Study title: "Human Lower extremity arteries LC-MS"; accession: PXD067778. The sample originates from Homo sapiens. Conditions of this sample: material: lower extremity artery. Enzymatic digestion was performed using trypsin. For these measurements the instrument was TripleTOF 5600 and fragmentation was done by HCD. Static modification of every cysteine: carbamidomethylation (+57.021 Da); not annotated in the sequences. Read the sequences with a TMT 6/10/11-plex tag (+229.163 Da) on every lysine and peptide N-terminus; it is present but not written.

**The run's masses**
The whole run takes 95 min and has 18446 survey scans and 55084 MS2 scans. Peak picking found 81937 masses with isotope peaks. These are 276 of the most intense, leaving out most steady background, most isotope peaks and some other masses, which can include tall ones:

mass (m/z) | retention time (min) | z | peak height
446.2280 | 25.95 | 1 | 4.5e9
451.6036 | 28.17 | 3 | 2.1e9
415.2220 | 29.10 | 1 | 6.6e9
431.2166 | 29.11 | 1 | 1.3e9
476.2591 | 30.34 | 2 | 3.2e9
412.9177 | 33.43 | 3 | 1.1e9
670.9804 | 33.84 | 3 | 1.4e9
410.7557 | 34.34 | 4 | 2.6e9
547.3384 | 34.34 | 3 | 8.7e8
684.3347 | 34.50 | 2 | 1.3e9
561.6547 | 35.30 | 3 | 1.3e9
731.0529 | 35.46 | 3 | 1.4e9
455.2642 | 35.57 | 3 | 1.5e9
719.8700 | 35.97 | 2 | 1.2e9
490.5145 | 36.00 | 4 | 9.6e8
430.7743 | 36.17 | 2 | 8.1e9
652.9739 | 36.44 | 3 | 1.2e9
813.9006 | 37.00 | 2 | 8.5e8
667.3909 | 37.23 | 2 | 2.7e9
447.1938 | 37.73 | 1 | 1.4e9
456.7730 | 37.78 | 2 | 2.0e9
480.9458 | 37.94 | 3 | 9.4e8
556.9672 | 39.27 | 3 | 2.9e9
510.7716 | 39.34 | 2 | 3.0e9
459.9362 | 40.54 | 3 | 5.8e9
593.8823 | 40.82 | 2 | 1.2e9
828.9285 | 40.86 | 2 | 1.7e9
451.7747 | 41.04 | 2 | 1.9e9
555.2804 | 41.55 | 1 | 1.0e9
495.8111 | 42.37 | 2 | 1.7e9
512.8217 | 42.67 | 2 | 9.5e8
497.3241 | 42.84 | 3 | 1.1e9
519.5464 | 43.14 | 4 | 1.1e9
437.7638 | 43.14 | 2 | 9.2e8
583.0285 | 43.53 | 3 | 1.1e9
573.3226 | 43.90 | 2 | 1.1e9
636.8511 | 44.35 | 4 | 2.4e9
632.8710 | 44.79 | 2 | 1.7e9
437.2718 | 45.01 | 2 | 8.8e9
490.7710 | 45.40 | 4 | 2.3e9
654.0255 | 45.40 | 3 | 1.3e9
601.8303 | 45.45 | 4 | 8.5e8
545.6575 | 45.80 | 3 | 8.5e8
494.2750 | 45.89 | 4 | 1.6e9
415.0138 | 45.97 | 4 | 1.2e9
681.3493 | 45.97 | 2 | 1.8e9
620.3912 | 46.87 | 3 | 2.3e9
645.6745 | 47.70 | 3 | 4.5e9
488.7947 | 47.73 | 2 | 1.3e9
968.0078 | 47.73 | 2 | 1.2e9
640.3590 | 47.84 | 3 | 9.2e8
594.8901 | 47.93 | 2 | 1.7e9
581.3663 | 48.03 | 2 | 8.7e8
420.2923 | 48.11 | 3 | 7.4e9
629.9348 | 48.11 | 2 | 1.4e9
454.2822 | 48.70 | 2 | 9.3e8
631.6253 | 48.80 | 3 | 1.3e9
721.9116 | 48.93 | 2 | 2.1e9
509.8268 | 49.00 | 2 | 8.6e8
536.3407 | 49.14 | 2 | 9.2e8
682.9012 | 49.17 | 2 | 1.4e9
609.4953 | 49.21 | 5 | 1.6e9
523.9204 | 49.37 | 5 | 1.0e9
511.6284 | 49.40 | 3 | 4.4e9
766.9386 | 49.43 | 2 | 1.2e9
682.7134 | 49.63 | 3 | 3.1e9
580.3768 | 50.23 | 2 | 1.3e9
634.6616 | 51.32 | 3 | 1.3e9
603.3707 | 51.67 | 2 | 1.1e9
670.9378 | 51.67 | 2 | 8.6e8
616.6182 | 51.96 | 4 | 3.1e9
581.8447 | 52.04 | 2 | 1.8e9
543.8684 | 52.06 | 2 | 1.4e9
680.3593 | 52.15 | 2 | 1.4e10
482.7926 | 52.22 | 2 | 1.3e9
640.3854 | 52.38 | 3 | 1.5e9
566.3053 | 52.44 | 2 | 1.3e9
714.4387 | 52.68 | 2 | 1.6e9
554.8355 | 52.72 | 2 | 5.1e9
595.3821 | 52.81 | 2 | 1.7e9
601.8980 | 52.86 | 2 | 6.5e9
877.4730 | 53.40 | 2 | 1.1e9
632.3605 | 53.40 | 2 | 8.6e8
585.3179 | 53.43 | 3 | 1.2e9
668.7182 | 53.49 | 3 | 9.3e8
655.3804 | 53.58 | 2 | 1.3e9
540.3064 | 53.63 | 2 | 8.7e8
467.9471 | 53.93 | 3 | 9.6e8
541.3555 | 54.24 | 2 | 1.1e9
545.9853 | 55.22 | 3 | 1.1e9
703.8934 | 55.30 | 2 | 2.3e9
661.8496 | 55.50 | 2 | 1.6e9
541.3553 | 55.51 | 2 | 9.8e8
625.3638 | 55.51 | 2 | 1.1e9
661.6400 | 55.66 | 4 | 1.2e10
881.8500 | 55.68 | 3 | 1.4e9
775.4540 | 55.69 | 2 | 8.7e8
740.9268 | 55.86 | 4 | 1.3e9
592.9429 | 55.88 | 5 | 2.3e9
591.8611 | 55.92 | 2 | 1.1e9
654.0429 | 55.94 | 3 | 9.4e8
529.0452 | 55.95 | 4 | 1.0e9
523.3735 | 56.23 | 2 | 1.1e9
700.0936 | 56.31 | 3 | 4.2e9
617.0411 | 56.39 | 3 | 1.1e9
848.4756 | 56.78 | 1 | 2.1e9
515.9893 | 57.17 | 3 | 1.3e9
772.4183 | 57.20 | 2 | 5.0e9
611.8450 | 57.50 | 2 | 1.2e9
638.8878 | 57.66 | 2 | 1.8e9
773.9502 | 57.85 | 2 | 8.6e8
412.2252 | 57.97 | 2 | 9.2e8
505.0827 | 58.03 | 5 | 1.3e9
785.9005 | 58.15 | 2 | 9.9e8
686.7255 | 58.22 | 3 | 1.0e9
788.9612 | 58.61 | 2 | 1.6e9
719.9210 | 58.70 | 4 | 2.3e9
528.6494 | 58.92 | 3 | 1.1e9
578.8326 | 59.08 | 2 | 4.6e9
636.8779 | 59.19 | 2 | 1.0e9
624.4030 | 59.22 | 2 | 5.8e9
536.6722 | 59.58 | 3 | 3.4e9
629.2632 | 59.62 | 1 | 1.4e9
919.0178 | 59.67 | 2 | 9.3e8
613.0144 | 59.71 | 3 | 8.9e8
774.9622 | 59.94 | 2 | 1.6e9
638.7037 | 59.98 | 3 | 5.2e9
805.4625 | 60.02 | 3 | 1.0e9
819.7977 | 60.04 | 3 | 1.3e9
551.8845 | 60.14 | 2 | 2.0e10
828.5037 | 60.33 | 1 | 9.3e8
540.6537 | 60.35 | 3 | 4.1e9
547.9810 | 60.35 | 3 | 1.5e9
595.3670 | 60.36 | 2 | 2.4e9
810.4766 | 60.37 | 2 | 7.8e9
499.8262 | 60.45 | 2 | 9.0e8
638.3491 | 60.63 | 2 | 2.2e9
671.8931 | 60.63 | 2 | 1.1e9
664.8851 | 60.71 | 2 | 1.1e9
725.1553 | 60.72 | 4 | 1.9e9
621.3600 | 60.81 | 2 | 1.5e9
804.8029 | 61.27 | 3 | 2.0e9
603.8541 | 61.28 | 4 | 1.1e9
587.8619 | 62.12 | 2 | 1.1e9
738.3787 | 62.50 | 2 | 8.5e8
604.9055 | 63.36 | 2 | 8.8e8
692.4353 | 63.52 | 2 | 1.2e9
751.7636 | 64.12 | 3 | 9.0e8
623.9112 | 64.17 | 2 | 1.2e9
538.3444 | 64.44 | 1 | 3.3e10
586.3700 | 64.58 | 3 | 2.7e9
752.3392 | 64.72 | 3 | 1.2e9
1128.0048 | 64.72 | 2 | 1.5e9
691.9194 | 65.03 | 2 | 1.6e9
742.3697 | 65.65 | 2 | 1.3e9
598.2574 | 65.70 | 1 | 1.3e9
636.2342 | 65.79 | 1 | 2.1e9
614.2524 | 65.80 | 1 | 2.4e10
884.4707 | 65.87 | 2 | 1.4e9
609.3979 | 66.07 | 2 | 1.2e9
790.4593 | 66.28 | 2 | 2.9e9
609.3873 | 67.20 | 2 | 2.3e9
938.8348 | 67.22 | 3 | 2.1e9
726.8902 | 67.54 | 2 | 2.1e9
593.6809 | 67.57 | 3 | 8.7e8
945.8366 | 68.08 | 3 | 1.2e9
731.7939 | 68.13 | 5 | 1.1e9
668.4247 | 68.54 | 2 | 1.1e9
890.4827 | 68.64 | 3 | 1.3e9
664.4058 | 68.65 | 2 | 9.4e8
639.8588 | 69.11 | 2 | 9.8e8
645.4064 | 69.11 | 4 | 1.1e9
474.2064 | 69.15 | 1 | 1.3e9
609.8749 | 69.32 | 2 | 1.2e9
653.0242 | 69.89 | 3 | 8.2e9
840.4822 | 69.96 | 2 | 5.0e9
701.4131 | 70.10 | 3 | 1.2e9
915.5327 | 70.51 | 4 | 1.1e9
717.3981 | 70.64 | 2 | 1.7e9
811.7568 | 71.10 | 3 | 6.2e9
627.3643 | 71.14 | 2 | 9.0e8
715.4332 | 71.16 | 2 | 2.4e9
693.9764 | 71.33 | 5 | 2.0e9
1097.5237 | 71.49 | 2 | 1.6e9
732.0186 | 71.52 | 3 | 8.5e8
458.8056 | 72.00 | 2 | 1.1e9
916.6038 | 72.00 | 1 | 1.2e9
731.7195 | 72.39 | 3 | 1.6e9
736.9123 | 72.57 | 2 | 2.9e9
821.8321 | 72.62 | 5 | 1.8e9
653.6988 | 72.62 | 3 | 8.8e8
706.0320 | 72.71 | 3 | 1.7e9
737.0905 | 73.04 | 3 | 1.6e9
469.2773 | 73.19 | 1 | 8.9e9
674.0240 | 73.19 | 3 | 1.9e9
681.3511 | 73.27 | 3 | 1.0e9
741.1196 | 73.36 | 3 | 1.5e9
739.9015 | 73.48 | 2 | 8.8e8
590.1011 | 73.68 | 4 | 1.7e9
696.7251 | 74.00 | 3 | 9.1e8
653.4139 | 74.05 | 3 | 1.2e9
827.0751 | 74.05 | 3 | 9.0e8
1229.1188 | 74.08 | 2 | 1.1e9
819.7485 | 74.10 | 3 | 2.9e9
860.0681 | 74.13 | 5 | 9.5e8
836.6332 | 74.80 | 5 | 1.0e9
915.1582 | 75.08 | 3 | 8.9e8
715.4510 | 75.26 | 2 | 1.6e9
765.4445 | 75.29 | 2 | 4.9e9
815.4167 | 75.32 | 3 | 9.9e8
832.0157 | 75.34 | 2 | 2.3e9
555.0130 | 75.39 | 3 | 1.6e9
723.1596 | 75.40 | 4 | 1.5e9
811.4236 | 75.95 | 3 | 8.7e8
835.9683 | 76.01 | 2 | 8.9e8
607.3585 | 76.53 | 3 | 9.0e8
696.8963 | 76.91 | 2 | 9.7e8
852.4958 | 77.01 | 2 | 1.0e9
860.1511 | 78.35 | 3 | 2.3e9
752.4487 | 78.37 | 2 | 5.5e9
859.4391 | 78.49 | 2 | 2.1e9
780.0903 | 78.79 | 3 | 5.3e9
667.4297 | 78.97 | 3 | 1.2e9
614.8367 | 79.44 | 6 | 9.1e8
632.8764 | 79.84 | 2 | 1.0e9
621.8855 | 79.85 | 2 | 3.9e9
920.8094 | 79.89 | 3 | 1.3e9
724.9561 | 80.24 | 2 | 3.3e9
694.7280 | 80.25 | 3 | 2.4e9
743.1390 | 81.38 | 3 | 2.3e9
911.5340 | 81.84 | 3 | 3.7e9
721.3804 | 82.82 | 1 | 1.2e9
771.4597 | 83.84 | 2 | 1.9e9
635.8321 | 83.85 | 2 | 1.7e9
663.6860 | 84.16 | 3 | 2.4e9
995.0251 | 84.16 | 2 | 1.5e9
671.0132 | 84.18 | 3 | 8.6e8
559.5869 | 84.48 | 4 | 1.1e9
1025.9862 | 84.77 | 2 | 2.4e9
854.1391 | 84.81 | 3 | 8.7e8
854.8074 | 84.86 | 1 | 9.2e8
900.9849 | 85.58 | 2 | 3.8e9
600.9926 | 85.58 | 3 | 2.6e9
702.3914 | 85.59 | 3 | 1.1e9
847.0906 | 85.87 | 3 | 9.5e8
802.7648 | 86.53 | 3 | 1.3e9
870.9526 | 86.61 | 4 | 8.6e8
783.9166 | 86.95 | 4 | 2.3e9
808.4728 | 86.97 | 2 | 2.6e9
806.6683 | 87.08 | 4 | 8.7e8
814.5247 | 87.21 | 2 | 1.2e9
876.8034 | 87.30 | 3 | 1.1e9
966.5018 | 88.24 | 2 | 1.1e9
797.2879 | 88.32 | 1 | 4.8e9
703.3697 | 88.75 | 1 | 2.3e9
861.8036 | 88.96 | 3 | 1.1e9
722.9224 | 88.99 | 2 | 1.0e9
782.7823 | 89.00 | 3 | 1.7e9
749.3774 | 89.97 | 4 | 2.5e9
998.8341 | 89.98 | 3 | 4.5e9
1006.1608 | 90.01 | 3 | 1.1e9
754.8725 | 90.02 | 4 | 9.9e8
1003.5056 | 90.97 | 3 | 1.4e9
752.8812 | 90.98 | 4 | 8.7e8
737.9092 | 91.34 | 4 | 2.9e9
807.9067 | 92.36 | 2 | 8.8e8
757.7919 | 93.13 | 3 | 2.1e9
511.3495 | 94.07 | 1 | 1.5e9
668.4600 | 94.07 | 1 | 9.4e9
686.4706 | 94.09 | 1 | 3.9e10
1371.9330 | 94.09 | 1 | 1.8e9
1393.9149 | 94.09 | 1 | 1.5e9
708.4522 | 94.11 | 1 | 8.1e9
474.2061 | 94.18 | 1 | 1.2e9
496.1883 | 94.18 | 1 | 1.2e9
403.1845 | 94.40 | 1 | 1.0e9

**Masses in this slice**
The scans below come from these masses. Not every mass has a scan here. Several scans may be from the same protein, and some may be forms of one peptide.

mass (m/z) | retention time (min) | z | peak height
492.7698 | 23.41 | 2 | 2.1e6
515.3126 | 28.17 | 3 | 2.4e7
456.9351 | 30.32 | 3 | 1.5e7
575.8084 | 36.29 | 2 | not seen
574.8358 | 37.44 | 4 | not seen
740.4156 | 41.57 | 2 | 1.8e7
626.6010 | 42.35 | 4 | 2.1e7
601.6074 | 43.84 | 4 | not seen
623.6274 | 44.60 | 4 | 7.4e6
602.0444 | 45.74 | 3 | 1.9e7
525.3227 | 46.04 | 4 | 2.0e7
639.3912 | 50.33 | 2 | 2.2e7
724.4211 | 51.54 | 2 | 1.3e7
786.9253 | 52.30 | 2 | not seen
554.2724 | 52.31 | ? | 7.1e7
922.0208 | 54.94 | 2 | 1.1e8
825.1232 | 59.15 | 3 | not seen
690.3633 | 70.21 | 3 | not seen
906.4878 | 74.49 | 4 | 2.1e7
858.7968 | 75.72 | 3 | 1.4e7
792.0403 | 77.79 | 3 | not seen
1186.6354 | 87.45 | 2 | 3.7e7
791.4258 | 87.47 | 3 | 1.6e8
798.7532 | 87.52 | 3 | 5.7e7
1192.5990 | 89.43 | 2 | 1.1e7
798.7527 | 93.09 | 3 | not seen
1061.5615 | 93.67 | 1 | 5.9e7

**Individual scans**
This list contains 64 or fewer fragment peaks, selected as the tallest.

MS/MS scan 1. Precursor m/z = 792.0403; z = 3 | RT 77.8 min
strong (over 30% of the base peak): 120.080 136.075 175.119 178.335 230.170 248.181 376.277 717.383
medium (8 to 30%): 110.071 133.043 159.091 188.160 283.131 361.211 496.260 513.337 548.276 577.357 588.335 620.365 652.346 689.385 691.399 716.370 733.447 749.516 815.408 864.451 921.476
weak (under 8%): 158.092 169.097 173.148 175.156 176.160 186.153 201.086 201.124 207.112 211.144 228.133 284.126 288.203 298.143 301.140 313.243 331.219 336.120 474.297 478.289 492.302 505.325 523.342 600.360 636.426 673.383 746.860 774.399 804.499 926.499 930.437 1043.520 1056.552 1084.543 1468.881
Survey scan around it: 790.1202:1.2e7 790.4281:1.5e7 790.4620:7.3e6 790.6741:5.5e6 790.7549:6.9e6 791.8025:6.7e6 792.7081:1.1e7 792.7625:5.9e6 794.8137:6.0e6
Candidate peptides:
  MINEFGYCSLDYGVAYSR (0.99)
From: Titin (TTN, Q8WZ42)
Peak identities: 120.080 [imm(F)], 133.043 [imm(C(cam))], 136.075 [imm(Y)], 158.092 [y1-NH3], 175.119 [y1], 228.133 [int(GVA)], 230.170 [cleaved tag], 336.120 [int(DYG)], 361.211 [b1], 474.297 [b2], 496.260 [y4], 588.335 [b3], 652.346 [y6], 689.385 [a4], 717.383 [b4], 815.408 [y7], 864.451 [b5], 921.476 [b6], 930.437 [y8], 1043.520 [y9], 1084.543 [b7]

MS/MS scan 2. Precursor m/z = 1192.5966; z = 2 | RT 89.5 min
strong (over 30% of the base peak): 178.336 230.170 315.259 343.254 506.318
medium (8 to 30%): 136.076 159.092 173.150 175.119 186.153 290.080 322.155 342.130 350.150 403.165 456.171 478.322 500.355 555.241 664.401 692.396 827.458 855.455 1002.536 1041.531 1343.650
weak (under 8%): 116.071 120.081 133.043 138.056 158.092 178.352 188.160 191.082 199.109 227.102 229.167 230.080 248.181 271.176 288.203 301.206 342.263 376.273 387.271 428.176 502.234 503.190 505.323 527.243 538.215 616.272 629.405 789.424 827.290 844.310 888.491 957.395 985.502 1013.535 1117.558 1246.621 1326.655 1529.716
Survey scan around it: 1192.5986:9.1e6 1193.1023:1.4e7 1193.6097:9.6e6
Candidate peptides:
  IYWYWPEDNVCELVIR (0.99)
From: Titin (TTN, Q8WZ42)
Peak identities: 133.043 [imm(C(cam))], 136.076 [imm(Y)], 158.092 [y1-NH3], 159.092 [imm(W)], 175.119 [y1], 199.109 [int(PE-CO)], 227.102 [int(PE)], 230.170 [cleaved tag], 271.176 [y2-NH3], 288.203 [y2], 290.080 [int(CE)], 315.259 [a1], 322.155 [int(YW-CO)], 342.130 [int(PED)], 343.254 [b1], 350.150 [int(YW)], 387.271 [y3], 403.165 [int(CEL)], 456.171 [int(PEDN)], 478.322 [a2], 500.355 [y4], 502.234 [int(VCEL)], 503.190 [int(NVCE)], 506.318 [b2], 555.241 [int(PEDNV)], 629.405 [y5], 664.401 [a3], 692.396 [b3], 789.424 [y6], 855.455 [b4], 888.491 [y7], 985.502 [y8-NH3], 1002.536 [y8], 1041.531 [b5], 1117.558 [y9], 1246.621 [y10], 1326.655 [y11-NH3], 1343.650 [y11], 1529.716 [y12]

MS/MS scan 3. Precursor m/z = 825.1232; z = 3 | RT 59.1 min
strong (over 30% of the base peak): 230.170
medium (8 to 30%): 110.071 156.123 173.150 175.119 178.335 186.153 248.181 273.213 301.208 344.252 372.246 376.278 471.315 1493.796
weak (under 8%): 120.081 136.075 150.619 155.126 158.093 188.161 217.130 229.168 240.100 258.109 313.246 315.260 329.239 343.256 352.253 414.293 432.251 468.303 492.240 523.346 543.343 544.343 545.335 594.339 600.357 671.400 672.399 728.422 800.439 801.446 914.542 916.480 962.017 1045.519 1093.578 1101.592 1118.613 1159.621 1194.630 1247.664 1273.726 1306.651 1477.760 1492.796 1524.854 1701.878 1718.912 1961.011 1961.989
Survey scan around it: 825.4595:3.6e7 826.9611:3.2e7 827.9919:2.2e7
Candidate peptides:
  AAVEQLTEEQKNEFK with a sodium ion in place of a proton (+21.982 Da); the site is not settled (0.90)
From: Troponin C, slow skeletal and cardiac muscles (TNNC1, P63316)
Peak identities: 120.081 [imm(F)], 230.170 [cleaved tag], 273.213 [a1], 301.208 [b1], 344.252 [a2], 372.246 [b2], 376.278 [y1], 471.315 [b3], 523.346 [y2], 600.357 [b4], 728.422 [b5], 1093.578 [b8]

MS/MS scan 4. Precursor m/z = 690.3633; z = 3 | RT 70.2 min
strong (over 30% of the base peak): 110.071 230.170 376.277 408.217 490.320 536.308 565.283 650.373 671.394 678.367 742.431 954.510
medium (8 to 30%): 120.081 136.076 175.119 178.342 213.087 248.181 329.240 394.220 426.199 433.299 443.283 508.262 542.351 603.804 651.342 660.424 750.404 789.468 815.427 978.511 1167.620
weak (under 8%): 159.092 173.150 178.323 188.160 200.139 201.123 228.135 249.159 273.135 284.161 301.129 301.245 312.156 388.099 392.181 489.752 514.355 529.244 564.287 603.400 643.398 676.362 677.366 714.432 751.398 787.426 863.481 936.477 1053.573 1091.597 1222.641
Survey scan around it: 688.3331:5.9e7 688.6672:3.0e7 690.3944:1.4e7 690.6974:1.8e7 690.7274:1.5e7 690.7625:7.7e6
Candidate peptides:
  YDGIHYLDIVDCK (0.99)
From: Titin (TTN, Q8WZ42)
Peak identities: 110.071 [imm(H)], 136.076 [imm(Y)], 230.170 [cleaved tag], 273.135 [int(HY-CO)], 301.129 [int(HY)], 376.277 [y1], 392.181 [int(YLD)], 408.217 [b5++], 489.752 [b6++], 508.262 [b2], 529.244 [int(HYLD)], 536.308 [y2], 565.283 [b3], 603.804 [b8++], 650.373 [a4], 678.367 [b4], 750.404 [y4], 787.426 [a5], 815.427 [b5], 863.481 [y5], 978.511 [y6], 1091.597 [y7]
Probably mixed in: VNVEAPDVNLEGLGGK/3 at m/z 690.39, with 433.299 [y2], 443.283 [b2], 490.320 [y3], 542.351 [b3], 660.424 [y5], 671.394 [b4], 742.431 [b5], 789.468 [y6], 954.510 [b7], 1053.573 [b8], 1167.620 [b9]

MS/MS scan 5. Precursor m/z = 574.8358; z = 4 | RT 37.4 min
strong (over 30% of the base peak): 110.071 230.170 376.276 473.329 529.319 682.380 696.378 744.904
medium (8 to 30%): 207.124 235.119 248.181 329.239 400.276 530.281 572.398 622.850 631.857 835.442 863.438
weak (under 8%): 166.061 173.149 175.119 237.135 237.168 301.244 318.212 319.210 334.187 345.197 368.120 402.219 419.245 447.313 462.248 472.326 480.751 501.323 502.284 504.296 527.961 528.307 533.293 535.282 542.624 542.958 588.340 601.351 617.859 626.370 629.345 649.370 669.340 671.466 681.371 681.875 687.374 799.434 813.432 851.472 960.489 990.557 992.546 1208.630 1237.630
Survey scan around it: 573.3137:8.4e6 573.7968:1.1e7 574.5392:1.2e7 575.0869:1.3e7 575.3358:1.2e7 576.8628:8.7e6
Candidate peptides:
  VAEPPQRPASEPHVVPK (0.99)
From: Titin (TTN, Q8WZ42)
Peak identities: 110.071 [imm(H)], 207.124 [int(PH-CO)], 230.170 [cleaved tag], 235.119 [int(PH)], 237.135 [int(HV)], 237.168 [y2++], 301.244 [a1], 329.239 [b1], 334.187 [int(PHV)], 376.276 [y1], 400.276 [b2], 473.329 [y2], 501.323 [a3], 504.296 [b7++], 529.319 [b3], 542.624 [b13+++], 542.958 [b13+++ iso1], 572.398 [y3], 588.340 [b9++], 622.850 [b10-H2O++], 626.370 [b4], 631.857 [b10++], 671.466 [y4], 687.374 [b11-H2O++], 696.378 [b11++], 744.904 [b12++], 813.432 [b13++], 990.557 [b7-NH3]

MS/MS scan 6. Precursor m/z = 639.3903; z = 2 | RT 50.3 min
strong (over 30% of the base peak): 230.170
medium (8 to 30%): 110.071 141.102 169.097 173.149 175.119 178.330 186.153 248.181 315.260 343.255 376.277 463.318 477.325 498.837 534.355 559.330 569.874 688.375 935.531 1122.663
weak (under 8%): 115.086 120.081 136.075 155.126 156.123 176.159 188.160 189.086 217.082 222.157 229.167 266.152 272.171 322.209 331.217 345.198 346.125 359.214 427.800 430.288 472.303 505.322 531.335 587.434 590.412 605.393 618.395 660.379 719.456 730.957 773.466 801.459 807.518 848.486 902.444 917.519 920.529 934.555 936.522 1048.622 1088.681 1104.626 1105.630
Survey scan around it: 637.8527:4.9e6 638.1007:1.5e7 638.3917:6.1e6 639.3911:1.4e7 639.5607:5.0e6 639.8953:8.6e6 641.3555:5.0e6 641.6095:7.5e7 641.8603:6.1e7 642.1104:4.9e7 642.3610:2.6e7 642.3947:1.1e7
Candidate peptides:
  ISEEITK (0.99)
From: Titin (TTN, Q8WZ42) (or a close relative)
Peak identities: 230.170 [cleaved tag], 315.260 [a1], 343.255 [b1], 346.125 [int(SEE)], 376.277 [y1], 430.288 [b2], 477.325 [y2], 531.335 [a3], 559.330 [b3], 590.412 [y3], 660.379 [a4], 688.375 [b4], 719.456 [y4], 773.466 [a5], 801.459 [b5], 917.519 [y6-H2O], 935.531 [y6]

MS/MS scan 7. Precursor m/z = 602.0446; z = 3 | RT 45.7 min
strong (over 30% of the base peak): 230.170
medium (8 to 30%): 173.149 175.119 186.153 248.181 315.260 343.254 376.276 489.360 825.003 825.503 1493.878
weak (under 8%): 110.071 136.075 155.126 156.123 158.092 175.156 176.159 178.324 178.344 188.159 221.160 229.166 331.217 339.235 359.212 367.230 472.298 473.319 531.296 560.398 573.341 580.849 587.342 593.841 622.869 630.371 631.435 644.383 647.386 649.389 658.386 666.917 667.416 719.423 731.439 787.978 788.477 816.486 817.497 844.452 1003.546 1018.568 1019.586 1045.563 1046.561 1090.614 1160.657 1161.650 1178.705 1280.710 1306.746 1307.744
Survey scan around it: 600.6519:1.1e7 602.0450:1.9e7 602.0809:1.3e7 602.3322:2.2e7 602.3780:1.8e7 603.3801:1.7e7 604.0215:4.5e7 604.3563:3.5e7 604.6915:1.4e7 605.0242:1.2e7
Candidate peptides:
  IEGTKGEAALK (0.99)
From: Titin (TTN, Q8WZ42)
Peak identities: 230.170 [cleaved tag], 315.260 [a1], 343.254 [b1], 376.276 [y1], 472.298 [b2], 489.360 [y2], 560.398 [y3], 622.869 [b8++], 630.371 [b4], 631.435 [y4], 658.386 [b9++], 666.917 [y9++], 667.416 [y9++ iso1], 731.439 [y10++], 817.497 [y6]

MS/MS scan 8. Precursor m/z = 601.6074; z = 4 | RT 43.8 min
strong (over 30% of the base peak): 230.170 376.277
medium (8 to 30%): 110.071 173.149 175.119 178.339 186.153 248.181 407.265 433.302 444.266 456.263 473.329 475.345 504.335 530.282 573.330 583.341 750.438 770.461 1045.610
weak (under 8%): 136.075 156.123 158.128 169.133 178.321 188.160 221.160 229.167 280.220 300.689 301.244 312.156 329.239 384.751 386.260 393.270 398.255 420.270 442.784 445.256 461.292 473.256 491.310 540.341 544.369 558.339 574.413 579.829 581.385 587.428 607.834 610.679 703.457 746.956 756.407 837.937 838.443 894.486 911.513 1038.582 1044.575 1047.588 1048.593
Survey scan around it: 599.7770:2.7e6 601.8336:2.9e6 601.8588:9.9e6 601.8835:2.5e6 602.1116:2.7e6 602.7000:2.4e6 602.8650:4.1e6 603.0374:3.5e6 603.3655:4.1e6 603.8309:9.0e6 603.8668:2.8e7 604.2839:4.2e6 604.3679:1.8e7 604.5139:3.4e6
Candidate peptides:
  VDRPVDTTETKEVVK (0.99)
From: Titin (TTN, Q8WZ42)
Peak identities: 230.170 [cleaved tag], 300.689 [b3++], 301.244 [a1], 312.156 [int(PVD)], 329.239 [b1], 376.277 [y1], 444.266 [b2], 456.263 [b6++], 475.345 [y2], 574.413 [y3], 581.385 [y6++], 583.341 [b3-NH3], 610.679 [b12+++], 703.457 [y4], 746.956 [y9++], 894.486 [b6-NH3], 911.513 [b6]

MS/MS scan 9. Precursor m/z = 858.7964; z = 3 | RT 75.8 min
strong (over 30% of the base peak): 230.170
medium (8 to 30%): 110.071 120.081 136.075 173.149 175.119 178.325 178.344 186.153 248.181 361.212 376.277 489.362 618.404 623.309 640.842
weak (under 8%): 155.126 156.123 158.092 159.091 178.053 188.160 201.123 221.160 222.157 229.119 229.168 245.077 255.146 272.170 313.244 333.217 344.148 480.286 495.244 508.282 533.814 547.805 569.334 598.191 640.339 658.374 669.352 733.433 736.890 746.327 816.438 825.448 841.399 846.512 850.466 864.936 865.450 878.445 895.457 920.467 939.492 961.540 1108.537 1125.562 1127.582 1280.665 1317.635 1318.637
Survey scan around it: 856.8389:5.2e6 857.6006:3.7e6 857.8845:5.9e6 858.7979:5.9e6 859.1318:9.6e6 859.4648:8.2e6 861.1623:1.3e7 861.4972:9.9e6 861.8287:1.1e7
Candidate peptides:
  MFDKNADGYIDLDELK (0.99)
From: Troponin C, slow skeletal and cardiac muscles (TNNC1, P63316)
Peak identities: 120.081 [imm(F)], 136.075 [imm(Y)], 230.170 [cleaved tag], 333.217 [a1], 344.148 [int(DLD)], 361.212 [b1], 376.277 [y1], 480.286 [a2], 489.362 [y2], 508.282 [b2], 547.805 [b5++], 618.404 [y3], 623.309 [b3], 640.842 [b7++], 658.374 [int(DKNA)], 669.352 [b8++], 733.433 [y4], 846.512 [y5], 864.936 [b11++], 961.540 [y6], 1280.665 [b7]

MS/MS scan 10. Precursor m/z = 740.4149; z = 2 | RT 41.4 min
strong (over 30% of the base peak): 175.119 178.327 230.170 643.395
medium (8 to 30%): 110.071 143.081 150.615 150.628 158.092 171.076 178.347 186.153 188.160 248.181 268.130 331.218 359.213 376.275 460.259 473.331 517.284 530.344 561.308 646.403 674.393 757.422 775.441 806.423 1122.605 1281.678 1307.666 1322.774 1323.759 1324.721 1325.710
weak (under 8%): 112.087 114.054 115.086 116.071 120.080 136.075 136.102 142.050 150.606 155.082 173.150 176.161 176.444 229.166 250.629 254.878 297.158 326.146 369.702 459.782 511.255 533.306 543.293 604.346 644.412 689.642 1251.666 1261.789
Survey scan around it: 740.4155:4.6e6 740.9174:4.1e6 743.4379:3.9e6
Candidate peptides:
  ETTLTTSTQIR (0.99)
From: Titin (TTN, Q8WZ42)
Peak identities: 112.087 [imm(R-NH3)], 158.092 [y1-NH3], 175.119 [y1], 230.170 [cleaved tag], 331.218 [a1], 359.213 [b1], 460.259 [b2], 543.293 [b3-H2O], 561.308 [b3], 604.346 [y5], 674.393 [b4], 757.422 [b5-H2O], 775.441 [b5]

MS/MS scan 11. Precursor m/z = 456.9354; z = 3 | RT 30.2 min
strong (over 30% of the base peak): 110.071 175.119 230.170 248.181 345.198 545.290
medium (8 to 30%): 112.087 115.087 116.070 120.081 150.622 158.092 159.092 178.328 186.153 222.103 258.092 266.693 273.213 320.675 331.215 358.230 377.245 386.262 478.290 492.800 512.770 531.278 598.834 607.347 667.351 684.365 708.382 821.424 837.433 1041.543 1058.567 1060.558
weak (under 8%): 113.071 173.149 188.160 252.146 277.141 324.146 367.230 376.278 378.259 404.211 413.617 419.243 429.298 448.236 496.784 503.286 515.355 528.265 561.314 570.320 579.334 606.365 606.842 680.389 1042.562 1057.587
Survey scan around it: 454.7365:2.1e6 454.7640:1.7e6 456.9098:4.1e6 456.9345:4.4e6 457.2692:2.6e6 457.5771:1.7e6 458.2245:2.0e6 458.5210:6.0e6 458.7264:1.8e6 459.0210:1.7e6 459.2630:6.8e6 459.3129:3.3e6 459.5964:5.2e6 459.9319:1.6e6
Candidate peptides:
  FTTEEKR (0.99)
From: Titin (TTN, Q8WZ42)
Peak identities: 112.087 [imm(R-NH3)], 120.081 [imm(F)], 158.092 [y1-NH3], 175.119 [y1], 230.170 [cleaved tag], 266.693 [y2++], 331.215 [y3++], 377.245 [b1], 478.290 [b2], 496.784 [y6++], 515.355 [y2-NH3], 561.314 [b3-H2O], 579.334 [b3], 680.389 [a4], 708.382 [b4], 837.433 [b5]

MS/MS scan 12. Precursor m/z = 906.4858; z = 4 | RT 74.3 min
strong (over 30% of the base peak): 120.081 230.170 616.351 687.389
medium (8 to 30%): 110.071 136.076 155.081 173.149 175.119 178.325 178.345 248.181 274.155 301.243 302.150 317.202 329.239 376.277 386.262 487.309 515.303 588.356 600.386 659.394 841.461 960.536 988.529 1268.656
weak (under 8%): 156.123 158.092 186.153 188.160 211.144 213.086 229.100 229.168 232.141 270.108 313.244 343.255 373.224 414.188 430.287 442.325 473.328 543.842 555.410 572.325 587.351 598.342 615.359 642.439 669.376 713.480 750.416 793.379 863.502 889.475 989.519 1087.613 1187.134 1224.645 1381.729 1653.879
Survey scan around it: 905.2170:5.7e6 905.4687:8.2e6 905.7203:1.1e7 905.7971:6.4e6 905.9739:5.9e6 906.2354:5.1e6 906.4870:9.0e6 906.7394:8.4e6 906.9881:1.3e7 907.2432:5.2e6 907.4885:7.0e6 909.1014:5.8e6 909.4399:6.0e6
Candidate peptides:
  VGETAPGFVYSEYEKEYEKEQALIR (0.99)
From: Titin (TTN, Q8WZ42)
Peak identities: 120.081 [imm(F)], 136.076 [imm(Y)], 155.081 [int(PG)], 158.092 [y1-NH3], 175.119 [y1], 230.170 [cleaved tag], 301.243 [a1], 302.150 [int(PGF)], 329.239 [b1], 386.262 [b2], 487.309 [a3], 515.303 [b3], 543.842 [y7++], 588.356 [a4], 598.342 [b4-H2O], 600.386 [y5], 616.351 [b4], 659.394 [a5], 669.376 [b5-H2O], 687.389 [b5], 841.461 [b7], 960.536 [a8], 988.529 [b8], 1187.134 [y15++], 1268.656 [y16++]

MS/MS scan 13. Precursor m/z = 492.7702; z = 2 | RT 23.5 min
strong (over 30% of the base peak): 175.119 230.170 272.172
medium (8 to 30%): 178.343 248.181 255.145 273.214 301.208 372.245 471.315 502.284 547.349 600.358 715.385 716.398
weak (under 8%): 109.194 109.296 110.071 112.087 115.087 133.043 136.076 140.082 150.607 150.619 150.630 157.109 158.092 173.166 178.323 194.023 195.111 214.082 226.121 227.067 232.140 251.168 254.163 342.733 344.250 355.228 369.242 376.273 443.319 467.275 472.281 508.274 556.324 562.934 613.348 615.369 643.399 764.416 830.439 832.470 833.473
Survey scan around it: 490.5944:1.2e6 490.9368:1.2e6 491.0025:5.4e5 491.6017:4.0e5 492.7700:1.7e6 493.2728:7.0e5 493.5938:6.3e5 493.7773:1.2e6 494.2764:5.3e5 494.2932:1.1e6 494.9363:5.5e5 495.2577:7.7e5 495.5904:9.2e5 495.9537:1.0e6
Candidate peptides: no reliable match

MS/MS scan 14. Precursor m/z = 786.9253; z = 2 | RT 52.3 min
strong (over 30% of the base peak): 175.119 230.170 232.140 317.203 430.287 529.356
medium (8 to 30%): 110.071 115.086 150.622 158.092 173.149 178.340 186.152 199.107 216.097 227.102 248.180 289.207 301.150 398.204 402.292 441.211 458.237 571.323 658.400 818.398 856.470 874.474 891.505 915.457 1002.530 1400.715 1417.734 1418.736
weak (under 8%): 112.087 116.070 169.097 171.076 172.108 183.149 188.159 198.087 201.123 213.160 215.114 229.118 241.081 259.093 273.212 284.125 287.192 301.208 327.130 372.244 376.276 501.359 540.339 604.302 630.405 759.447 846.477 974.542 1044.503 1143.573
Candidate peptides:
  SLVEESQLPEGR (0.99)
From: Titin (TTN, Q8WZ42)
Peak identities: 112.087 [imm(R-NH3)], 158.092 [y1-NH3], 175.119 [y1], 198.087 [int(SQ-H2O)], 199.107 [int(PE-CO)], 201.123 [int(VE-CO)], 213.160 [int(LV)], 215.114 [y2-NH3], 216.097 [int(SQ)], 227.102 [int(PE)], 229.118 [int(VE)], 230.170 [cleaved tag], 232.140 [y2], 241.081 [int(EE-H2O)], 259.093 [int(EE)], 284.125 [int(PEG)], 289.207 [a1], 317.203 [b1], 402.292 [a2], 430.287 [b2], 441.211 [y4-NH3], 458.237 [y4], 501.359 [a3], 529.356 [b3], 571.323 [y5], 630.405 [a4], 658.400 [b4], 846.477 [a6], 856.470 [b6-H2O], 874.474 [b6], 915.457 [y8], 974.542 [a7], 1002.530 [b7], 1044.503 [y9], 1143.573 [y10]

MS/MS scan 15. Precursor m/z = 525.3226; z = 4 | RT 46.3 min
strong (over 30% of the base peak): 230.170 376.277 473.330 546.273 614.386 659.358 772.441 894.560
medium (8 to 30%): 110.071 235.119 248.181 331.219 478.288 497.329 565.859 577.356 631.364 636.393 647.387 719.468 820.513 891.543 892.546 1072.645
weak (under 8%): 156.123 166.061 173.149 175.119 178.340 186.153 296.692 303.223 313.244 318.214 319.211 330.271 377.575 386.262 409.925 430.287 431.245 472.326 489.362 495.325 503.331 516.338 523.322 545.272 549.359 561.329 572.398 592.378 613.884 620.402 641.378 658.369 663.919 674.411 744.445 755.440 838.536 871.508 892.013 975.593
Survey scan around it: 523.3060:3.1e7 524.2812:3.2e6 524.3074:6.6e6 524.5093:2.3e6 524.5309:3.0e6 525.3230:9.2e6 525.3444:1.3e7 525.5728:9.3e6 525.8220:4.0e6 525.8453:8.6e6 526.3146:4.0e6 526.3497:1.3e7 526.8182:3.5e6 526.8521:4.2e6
Candidate peptides:
  NSDIIVPHKYPK (0.99)
From: Titin (TTN, Q8WZ42)
Peak identities: 110.071 [imm(H)], 230.170 [cleaved tag], 235.119 [int(PH)], 376.277 [y1], 377.575 [y5+++], 409.925 [y6+++], 431.245 [b2], 473.330 [y2], 495.325 [int(HK)], 497.329 [y4++], 546.273 [b3], 565.859 [y5++], 592.378 [int(PHK)], 614.386 [y6++], 631.364 [a4], 636.393 [y3], 659.358 [b4], 663.919 [y7++], 744.445 [a5], 755.440 [int(PHKY)], 772.441 [b5], 871.508 [b6]

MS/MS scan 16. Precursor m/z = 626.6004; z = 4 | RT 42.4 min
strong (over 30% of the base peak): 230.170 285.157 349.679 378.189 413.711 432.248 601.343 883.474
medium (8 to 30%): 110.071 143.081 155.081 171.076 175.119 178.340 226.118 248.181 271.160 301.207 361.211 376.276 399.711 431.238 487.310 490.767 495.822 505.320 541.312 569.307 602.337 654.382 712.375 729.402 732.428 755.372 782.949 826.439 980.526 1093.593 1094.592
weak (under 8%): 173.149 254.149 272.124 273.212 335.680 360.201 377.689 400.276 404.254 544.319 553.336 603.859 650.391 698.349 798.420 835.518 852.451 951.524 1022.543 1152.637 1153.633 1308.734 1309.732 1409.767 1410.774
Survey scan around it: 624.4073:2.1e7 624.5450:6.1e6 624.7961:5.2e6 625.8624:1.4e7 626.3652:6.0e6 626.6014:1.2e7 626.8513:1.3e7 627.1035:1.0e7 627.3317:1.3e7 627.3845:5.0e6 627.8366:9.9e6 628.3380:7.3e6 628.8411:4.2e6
Candidate peptides:
  MAHEGALTGVTTDQKEK (0.99)
From: Titin (TTN, Q8WZ42)
Peak identities: 110.071 [imm(H)], 230.170 [cleaved tag], 285.157 [b3++], 349.679 [b4++], 361.211 [b1], 376.276 [y1], 378.189 [b5++], 404.254 [a2], 413.711 [b6++], 432.248 [b2], 487.310 [y2-H2O], 495.822 [y4++], 505.320 [y2], 541.312 [a3], 553.336 [y5++], 569.307 [b3], 603.859 [y6++], 654.382 [y7++], 698.349 [b4], 732.428 [y9++], 755.372 [b5], 782.949 [y10++]

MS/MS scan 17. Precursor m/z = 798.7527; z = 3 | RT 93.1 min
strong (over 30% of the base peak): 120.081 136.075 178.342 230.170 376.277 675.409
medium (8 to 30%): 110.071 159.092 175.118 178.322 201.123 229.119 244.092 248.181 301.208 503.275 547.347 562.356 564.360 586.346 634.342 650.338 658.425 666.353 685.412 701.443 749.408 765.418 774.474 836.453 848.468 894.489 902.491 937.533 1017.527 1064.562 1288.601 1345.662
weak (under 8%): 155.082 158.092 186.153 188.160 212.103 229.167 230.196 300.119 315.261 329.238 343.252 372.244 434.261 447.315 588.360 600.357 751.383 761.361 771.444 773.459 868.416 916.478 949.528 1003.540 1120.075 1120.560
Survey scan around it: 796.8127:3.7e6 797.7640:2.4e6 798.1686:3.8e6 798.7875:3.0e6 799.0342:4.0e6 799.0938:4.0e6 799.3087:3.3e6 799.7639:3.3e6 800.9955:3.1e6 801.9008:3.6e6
Candidate peptides:
  AAFDIFVLGAEDGCISTK + a sodium ion in place of a proton (+21.982 Da) (site open) (0.40)
From: Troponin C, slow skeletal and cardiac muscles (TNNC1, P63316), if the peptide is right
Peak identities: 120.081 [imm(F)], 230.170 [cleaved tag], 301.208 [b1], 372.244 [b2], 376.277 [y1], 564.360 [y3], 634.342 [b4], 894.489 [b6], 1288.601 [y10]

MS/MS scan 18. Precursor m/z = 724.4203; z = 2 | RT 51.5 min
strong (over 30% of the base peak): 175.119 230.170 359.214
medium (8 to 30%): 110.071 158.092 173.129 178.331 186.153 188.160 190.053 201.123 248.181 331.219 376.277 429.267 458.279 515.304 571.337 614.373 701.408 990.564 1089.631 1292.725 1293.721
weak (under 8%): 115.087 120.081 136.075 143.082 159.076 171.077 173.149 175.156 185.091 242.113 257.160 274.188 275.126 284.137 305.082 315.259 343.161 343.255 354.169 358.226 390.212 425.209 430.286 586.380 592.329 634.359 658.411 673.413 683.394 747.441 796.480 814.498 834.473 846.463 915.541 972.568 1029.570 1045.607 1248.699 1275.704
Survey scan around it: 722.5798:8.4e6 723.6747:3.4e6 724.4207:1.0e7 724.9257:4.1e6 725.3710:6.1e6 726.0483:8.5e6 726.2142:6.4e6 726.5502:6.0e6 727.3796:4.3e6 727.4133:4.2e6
Candidate peptides:
  EVGVSITGTTVR (0.99)
From: Titin (TTN, Q8WZ42)
Peak identities: 158.092 [y1-NH3], 175.119 [y1], 230.170 [cleaved tag], 257.160 [y2-NH3], 274.188 [y2], 331.219 [a1], 359.214 [b1], 430.286 [a2], 458.279 [b2], 515.304 [b3], 586.380 [a4], 614.373 [b4], 634.359 [y6], 673.413 [a5], 683.394 [b5-H2O], 701.408 [b5], 747.441 [y7], 796.480 [b6-H2O], 814.498 [b6], 834.473 [y8], 915.541 [b7], 972.568 [b8], 990.564 [y10], 1089.631 [y11]

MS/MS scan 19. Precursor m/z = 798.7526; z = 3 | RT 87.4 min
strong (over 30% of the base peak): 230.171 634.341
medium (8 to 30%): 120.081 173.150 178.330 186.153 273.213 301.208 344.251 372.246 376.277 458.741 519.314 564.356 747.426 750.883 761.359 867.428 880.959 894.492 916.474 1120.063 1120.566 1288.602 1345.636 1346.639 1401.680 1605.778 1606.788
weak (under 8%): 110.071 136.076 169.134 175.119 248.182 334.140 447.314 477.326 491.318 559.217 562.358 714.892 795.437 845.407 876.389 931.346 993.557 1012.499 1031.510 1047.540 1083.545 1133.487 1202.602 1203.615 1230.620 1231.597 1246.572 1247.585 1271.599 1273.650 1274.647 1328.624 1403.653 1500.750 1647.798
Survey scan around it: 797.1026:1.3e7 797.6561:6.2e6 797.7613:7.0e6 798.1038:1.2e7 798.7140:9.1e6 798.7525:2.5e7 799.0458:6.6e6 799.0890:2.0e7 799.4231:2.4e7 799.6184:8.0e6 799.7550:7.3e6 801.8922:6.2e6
Candidate peptides: no peptide assigned

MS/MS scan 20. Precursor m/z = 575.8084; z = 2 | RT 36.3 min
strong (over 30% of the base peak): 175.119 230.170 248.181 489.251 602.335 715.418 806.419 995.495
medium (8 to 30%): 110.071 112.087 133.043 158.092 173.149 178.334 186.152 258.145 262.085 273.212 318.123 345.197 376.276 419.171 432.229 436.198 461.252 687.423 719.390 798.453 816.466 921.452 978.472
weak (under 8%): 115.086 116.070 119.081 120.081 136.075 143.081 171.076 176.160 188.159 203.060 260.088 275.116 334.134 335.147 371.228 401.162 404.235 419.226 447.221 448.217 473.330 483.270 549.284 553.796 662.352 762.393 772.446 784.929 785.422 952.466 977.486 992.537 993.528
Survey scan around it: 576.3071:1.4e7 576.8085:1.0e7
Candidate peptides:
  DSGIITCR (0.99)
From: Titin (TTN, Q8WZ42)
Peak identities: 112.087 [imm(R-NH3)], 133.043 [imm(C(cam))], 158.092 [y1-NH3], 175.119 [y1], 230.170 [cleaved tag], 258.145 [int(SGI)], 262.085 [int(TC)], 318.123 [y2-NH3], 335.147 [y2], 345.197 [b1], 371.228 [int(SGII)], 404.235 [a2], 419.171 [y3-NH3], 432.229 [b2], 436.198 [y3], 461.252 [a3], 489.251 [b3], 549.284 [y4], 602.335 [b4], 687.423 [a5], 715.418 [b5], 719.390 [y6], 798.453 [b6-H2O], 806.419 [y7], 816.466 [b6]

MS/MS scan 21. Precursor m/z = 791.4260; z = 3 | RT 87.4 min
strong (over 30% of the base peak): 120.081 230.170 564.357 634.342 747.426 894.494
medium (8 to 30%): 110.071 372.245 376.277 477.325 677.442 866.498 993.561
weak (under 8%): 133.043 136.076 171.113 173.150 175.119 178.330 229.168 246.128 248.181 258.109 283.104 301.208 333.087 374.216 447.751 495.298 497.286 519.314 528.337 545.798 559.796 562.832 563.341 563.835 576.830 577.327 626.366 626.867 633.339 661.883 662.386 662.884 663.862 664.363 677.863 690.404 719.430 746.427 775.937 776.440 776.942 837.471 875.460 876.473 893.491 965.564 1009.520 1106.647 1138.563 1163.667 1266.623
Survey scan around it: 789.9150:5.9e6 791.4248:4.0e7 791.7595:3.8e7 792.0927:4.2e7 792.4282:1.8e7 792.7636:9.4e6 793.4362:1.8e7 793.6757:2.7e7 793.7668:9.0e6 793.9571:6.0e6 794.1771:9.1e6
Candidate peptides:
  AAFDIFVLGAEDGCISTK (0.99)
From: Troponin C, slow skeletal and cardiac muscles (TNNC1, P63316)
Peak identities: 120.081 [imm(F)], 133.043 [imm(C(cam))], 171.113 [int(LG)], 230.170 [cleaved tag], 258.109 [int(GAE)], 301.208 [b1], 333.087 [int(DGC)], 372.245 [b2], 376.277 [y1], 447.751 [y6++], 477.325 [y2], 519.314 [b3], 564.357 [y3], 634.342 [b4], 677.442 [y4], 719.430 [a5], 747.426 [b5], 837.471 [y5], 866.498 [a6], 894.494 [b6], 965.564 [a7], 993.561 [b7], 1009.520 [y7], 1106.647 [b8], 1138.563 [y8], 1163.667 [b9], 1266.623 [y10]

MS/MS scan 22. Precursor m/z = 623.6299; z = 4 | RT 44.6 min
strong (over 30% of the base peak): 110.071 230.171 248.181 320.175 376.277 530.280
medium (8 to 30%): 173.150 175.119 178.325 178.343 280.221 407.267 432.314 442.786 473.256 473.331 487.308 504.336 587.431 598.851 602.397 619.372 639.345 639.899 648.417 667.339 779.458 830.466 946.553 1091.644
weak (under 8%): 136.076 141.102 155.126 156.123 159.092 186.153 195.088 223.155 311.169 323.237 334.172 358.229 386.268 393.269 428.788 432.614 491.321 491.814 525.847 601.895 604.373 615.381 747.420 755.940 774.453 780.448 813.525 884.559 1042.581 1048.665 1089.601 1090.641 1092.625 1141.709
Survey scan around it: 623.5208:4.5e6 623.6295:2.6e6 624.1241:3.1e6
Candidate peptides:
  KPEAPPPKEPEMPK (0.90)
From: a variant or close relative of Titin (TTN, Q8WZ42)
Peak identities: 230.171 [cleaved tag], 376.277 [y1], 407.267 [b3++], 442.786 [b4++], 473.331 [y2], 587.431 [b1], 604.373 [y3], 619.372 [parent-NH3++++], 755.940 [y9++], 813.525 [b3], 830.466 [y5], 884.559 [b4]

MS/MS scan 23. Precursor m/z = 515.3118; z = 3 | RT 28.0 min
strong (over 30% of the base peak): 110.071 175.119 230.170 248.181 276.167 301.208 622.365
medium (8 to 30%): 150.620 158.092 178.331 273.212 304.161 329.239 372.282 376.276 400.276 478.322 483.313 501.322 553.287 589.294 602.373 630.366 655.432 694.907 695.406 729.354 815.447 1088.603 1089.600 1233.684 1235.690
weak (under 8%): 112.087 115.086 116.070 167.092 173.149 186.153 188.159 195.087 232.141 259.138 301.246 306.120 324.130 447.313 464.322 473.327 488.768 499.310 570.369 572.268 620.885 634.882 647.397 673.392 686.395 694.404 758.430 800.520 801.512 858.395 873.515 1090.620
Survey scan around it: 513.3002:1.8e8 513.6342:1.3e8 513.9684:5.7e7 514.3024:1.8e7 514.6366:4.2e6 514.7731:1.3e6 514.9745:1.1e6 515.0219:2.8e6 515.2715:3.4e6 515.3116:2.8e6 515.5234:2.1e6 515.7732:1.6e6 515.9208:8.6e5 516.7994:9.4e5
Candidate peptides:
  APTVKPSETR (0.99)
From: Titin (TTN, Q8WZ42)
Peak identities: 112.087 [imm(R-NH3)], 158.092 [y1-NH3], 175.119 [y1], 230.170 [cleaved tag], 259.138 [y2-NH3], 273.212 [a1], 276.167 [y2], 301.208 [b1], 478.322 [b5++], 499.310 [b3], 570.369 [b7++], 572.268 [y5-NH3], 589.294 [y5], 622.365 [y9++], 634.882 [b8++], 655.432 [int(PTVK)]

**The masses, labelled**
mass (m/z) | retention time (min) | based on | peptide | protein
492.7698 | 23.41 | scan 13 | no label | -
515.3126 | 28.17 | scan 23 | APTVKPSETR | TTN
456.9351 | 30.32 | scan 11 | FTTEEKR | TTN
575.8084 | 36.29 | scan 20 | DSGIITCR | TTN
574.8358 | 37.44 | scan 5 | VAEPPQRPASEPHVVPK | TTN
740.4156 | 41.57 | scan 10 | ETTLTTSTQIR | TTN
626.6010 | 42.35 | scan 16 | MAHEGALTGVTTDQKEK | TTN
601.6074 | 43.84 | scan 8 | VDRPVDTTETKEVVK | TTN
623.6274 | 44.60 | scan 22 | KPEAPPPKEPEMPK | a variant or close relative of TTN
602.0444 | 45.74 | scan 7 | IEGTKGEAALK | TTN
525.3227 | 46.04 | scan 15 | NSDIIVPHKYPK | TTN
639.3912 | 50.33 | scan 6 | ISEEITK | TTN (or a close relative)
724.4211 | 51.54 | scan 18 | EVGVSITGTTVR | TTN
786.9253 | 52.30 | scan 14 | SLVEESQLPEGR | TTN
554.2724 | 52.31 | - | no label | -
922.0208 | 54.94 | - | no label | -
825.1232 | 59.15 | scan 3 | AAVEQLTEEQKNEFK plus a sodium ion in place of a proton (+21.982 Da), site not determined | TNNC1
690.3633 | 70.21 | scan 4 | YDGIHYLDIVDCK | TTN
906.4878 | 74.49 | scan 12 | VGETAPGFVYSEYEKEYEKEQALIR | TTN
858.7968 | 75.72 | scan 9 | MFDKNADGYIDLDELK | TNNC1
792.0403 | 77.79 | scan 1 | MINEFGYCSLDYGVAYSR | TTN
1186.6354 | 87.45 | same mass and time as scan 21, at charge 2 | AAFDIFVLGAEDGCISTK | TNNC1
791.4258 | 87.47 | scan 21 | AAFDIFVLGAEDGCISTK | TNNC1
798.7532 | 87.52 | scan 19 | no label | -
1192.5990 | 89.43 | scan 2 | IYWYWPEDNVCELVIR | TTN
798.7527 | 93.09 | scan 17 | AAFDIFVLGAEDGCISTK + a sodium ion in place of a proton (+21.982 Da) (site open) (only a guess) | TNNC1, if the peptide is right
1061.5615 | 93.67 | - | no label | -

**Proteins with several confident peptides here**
- Scans 1, 2, 4, 5, 6, 7, 8, 10, 11, 12, 14, 15, 16, 18, 20, 22 and 23: 17 peptides of Titin (TTN, Q8WZ42) or of its close relatives.
- Scans 3, 9 and 21: 3 peptides of Troponin C, slow skeletal and cardiac muscles (TNNC1, P63316). These scans cover residues 7-39 and 103-118 of its 161 residues. Scan 17 may belong here too.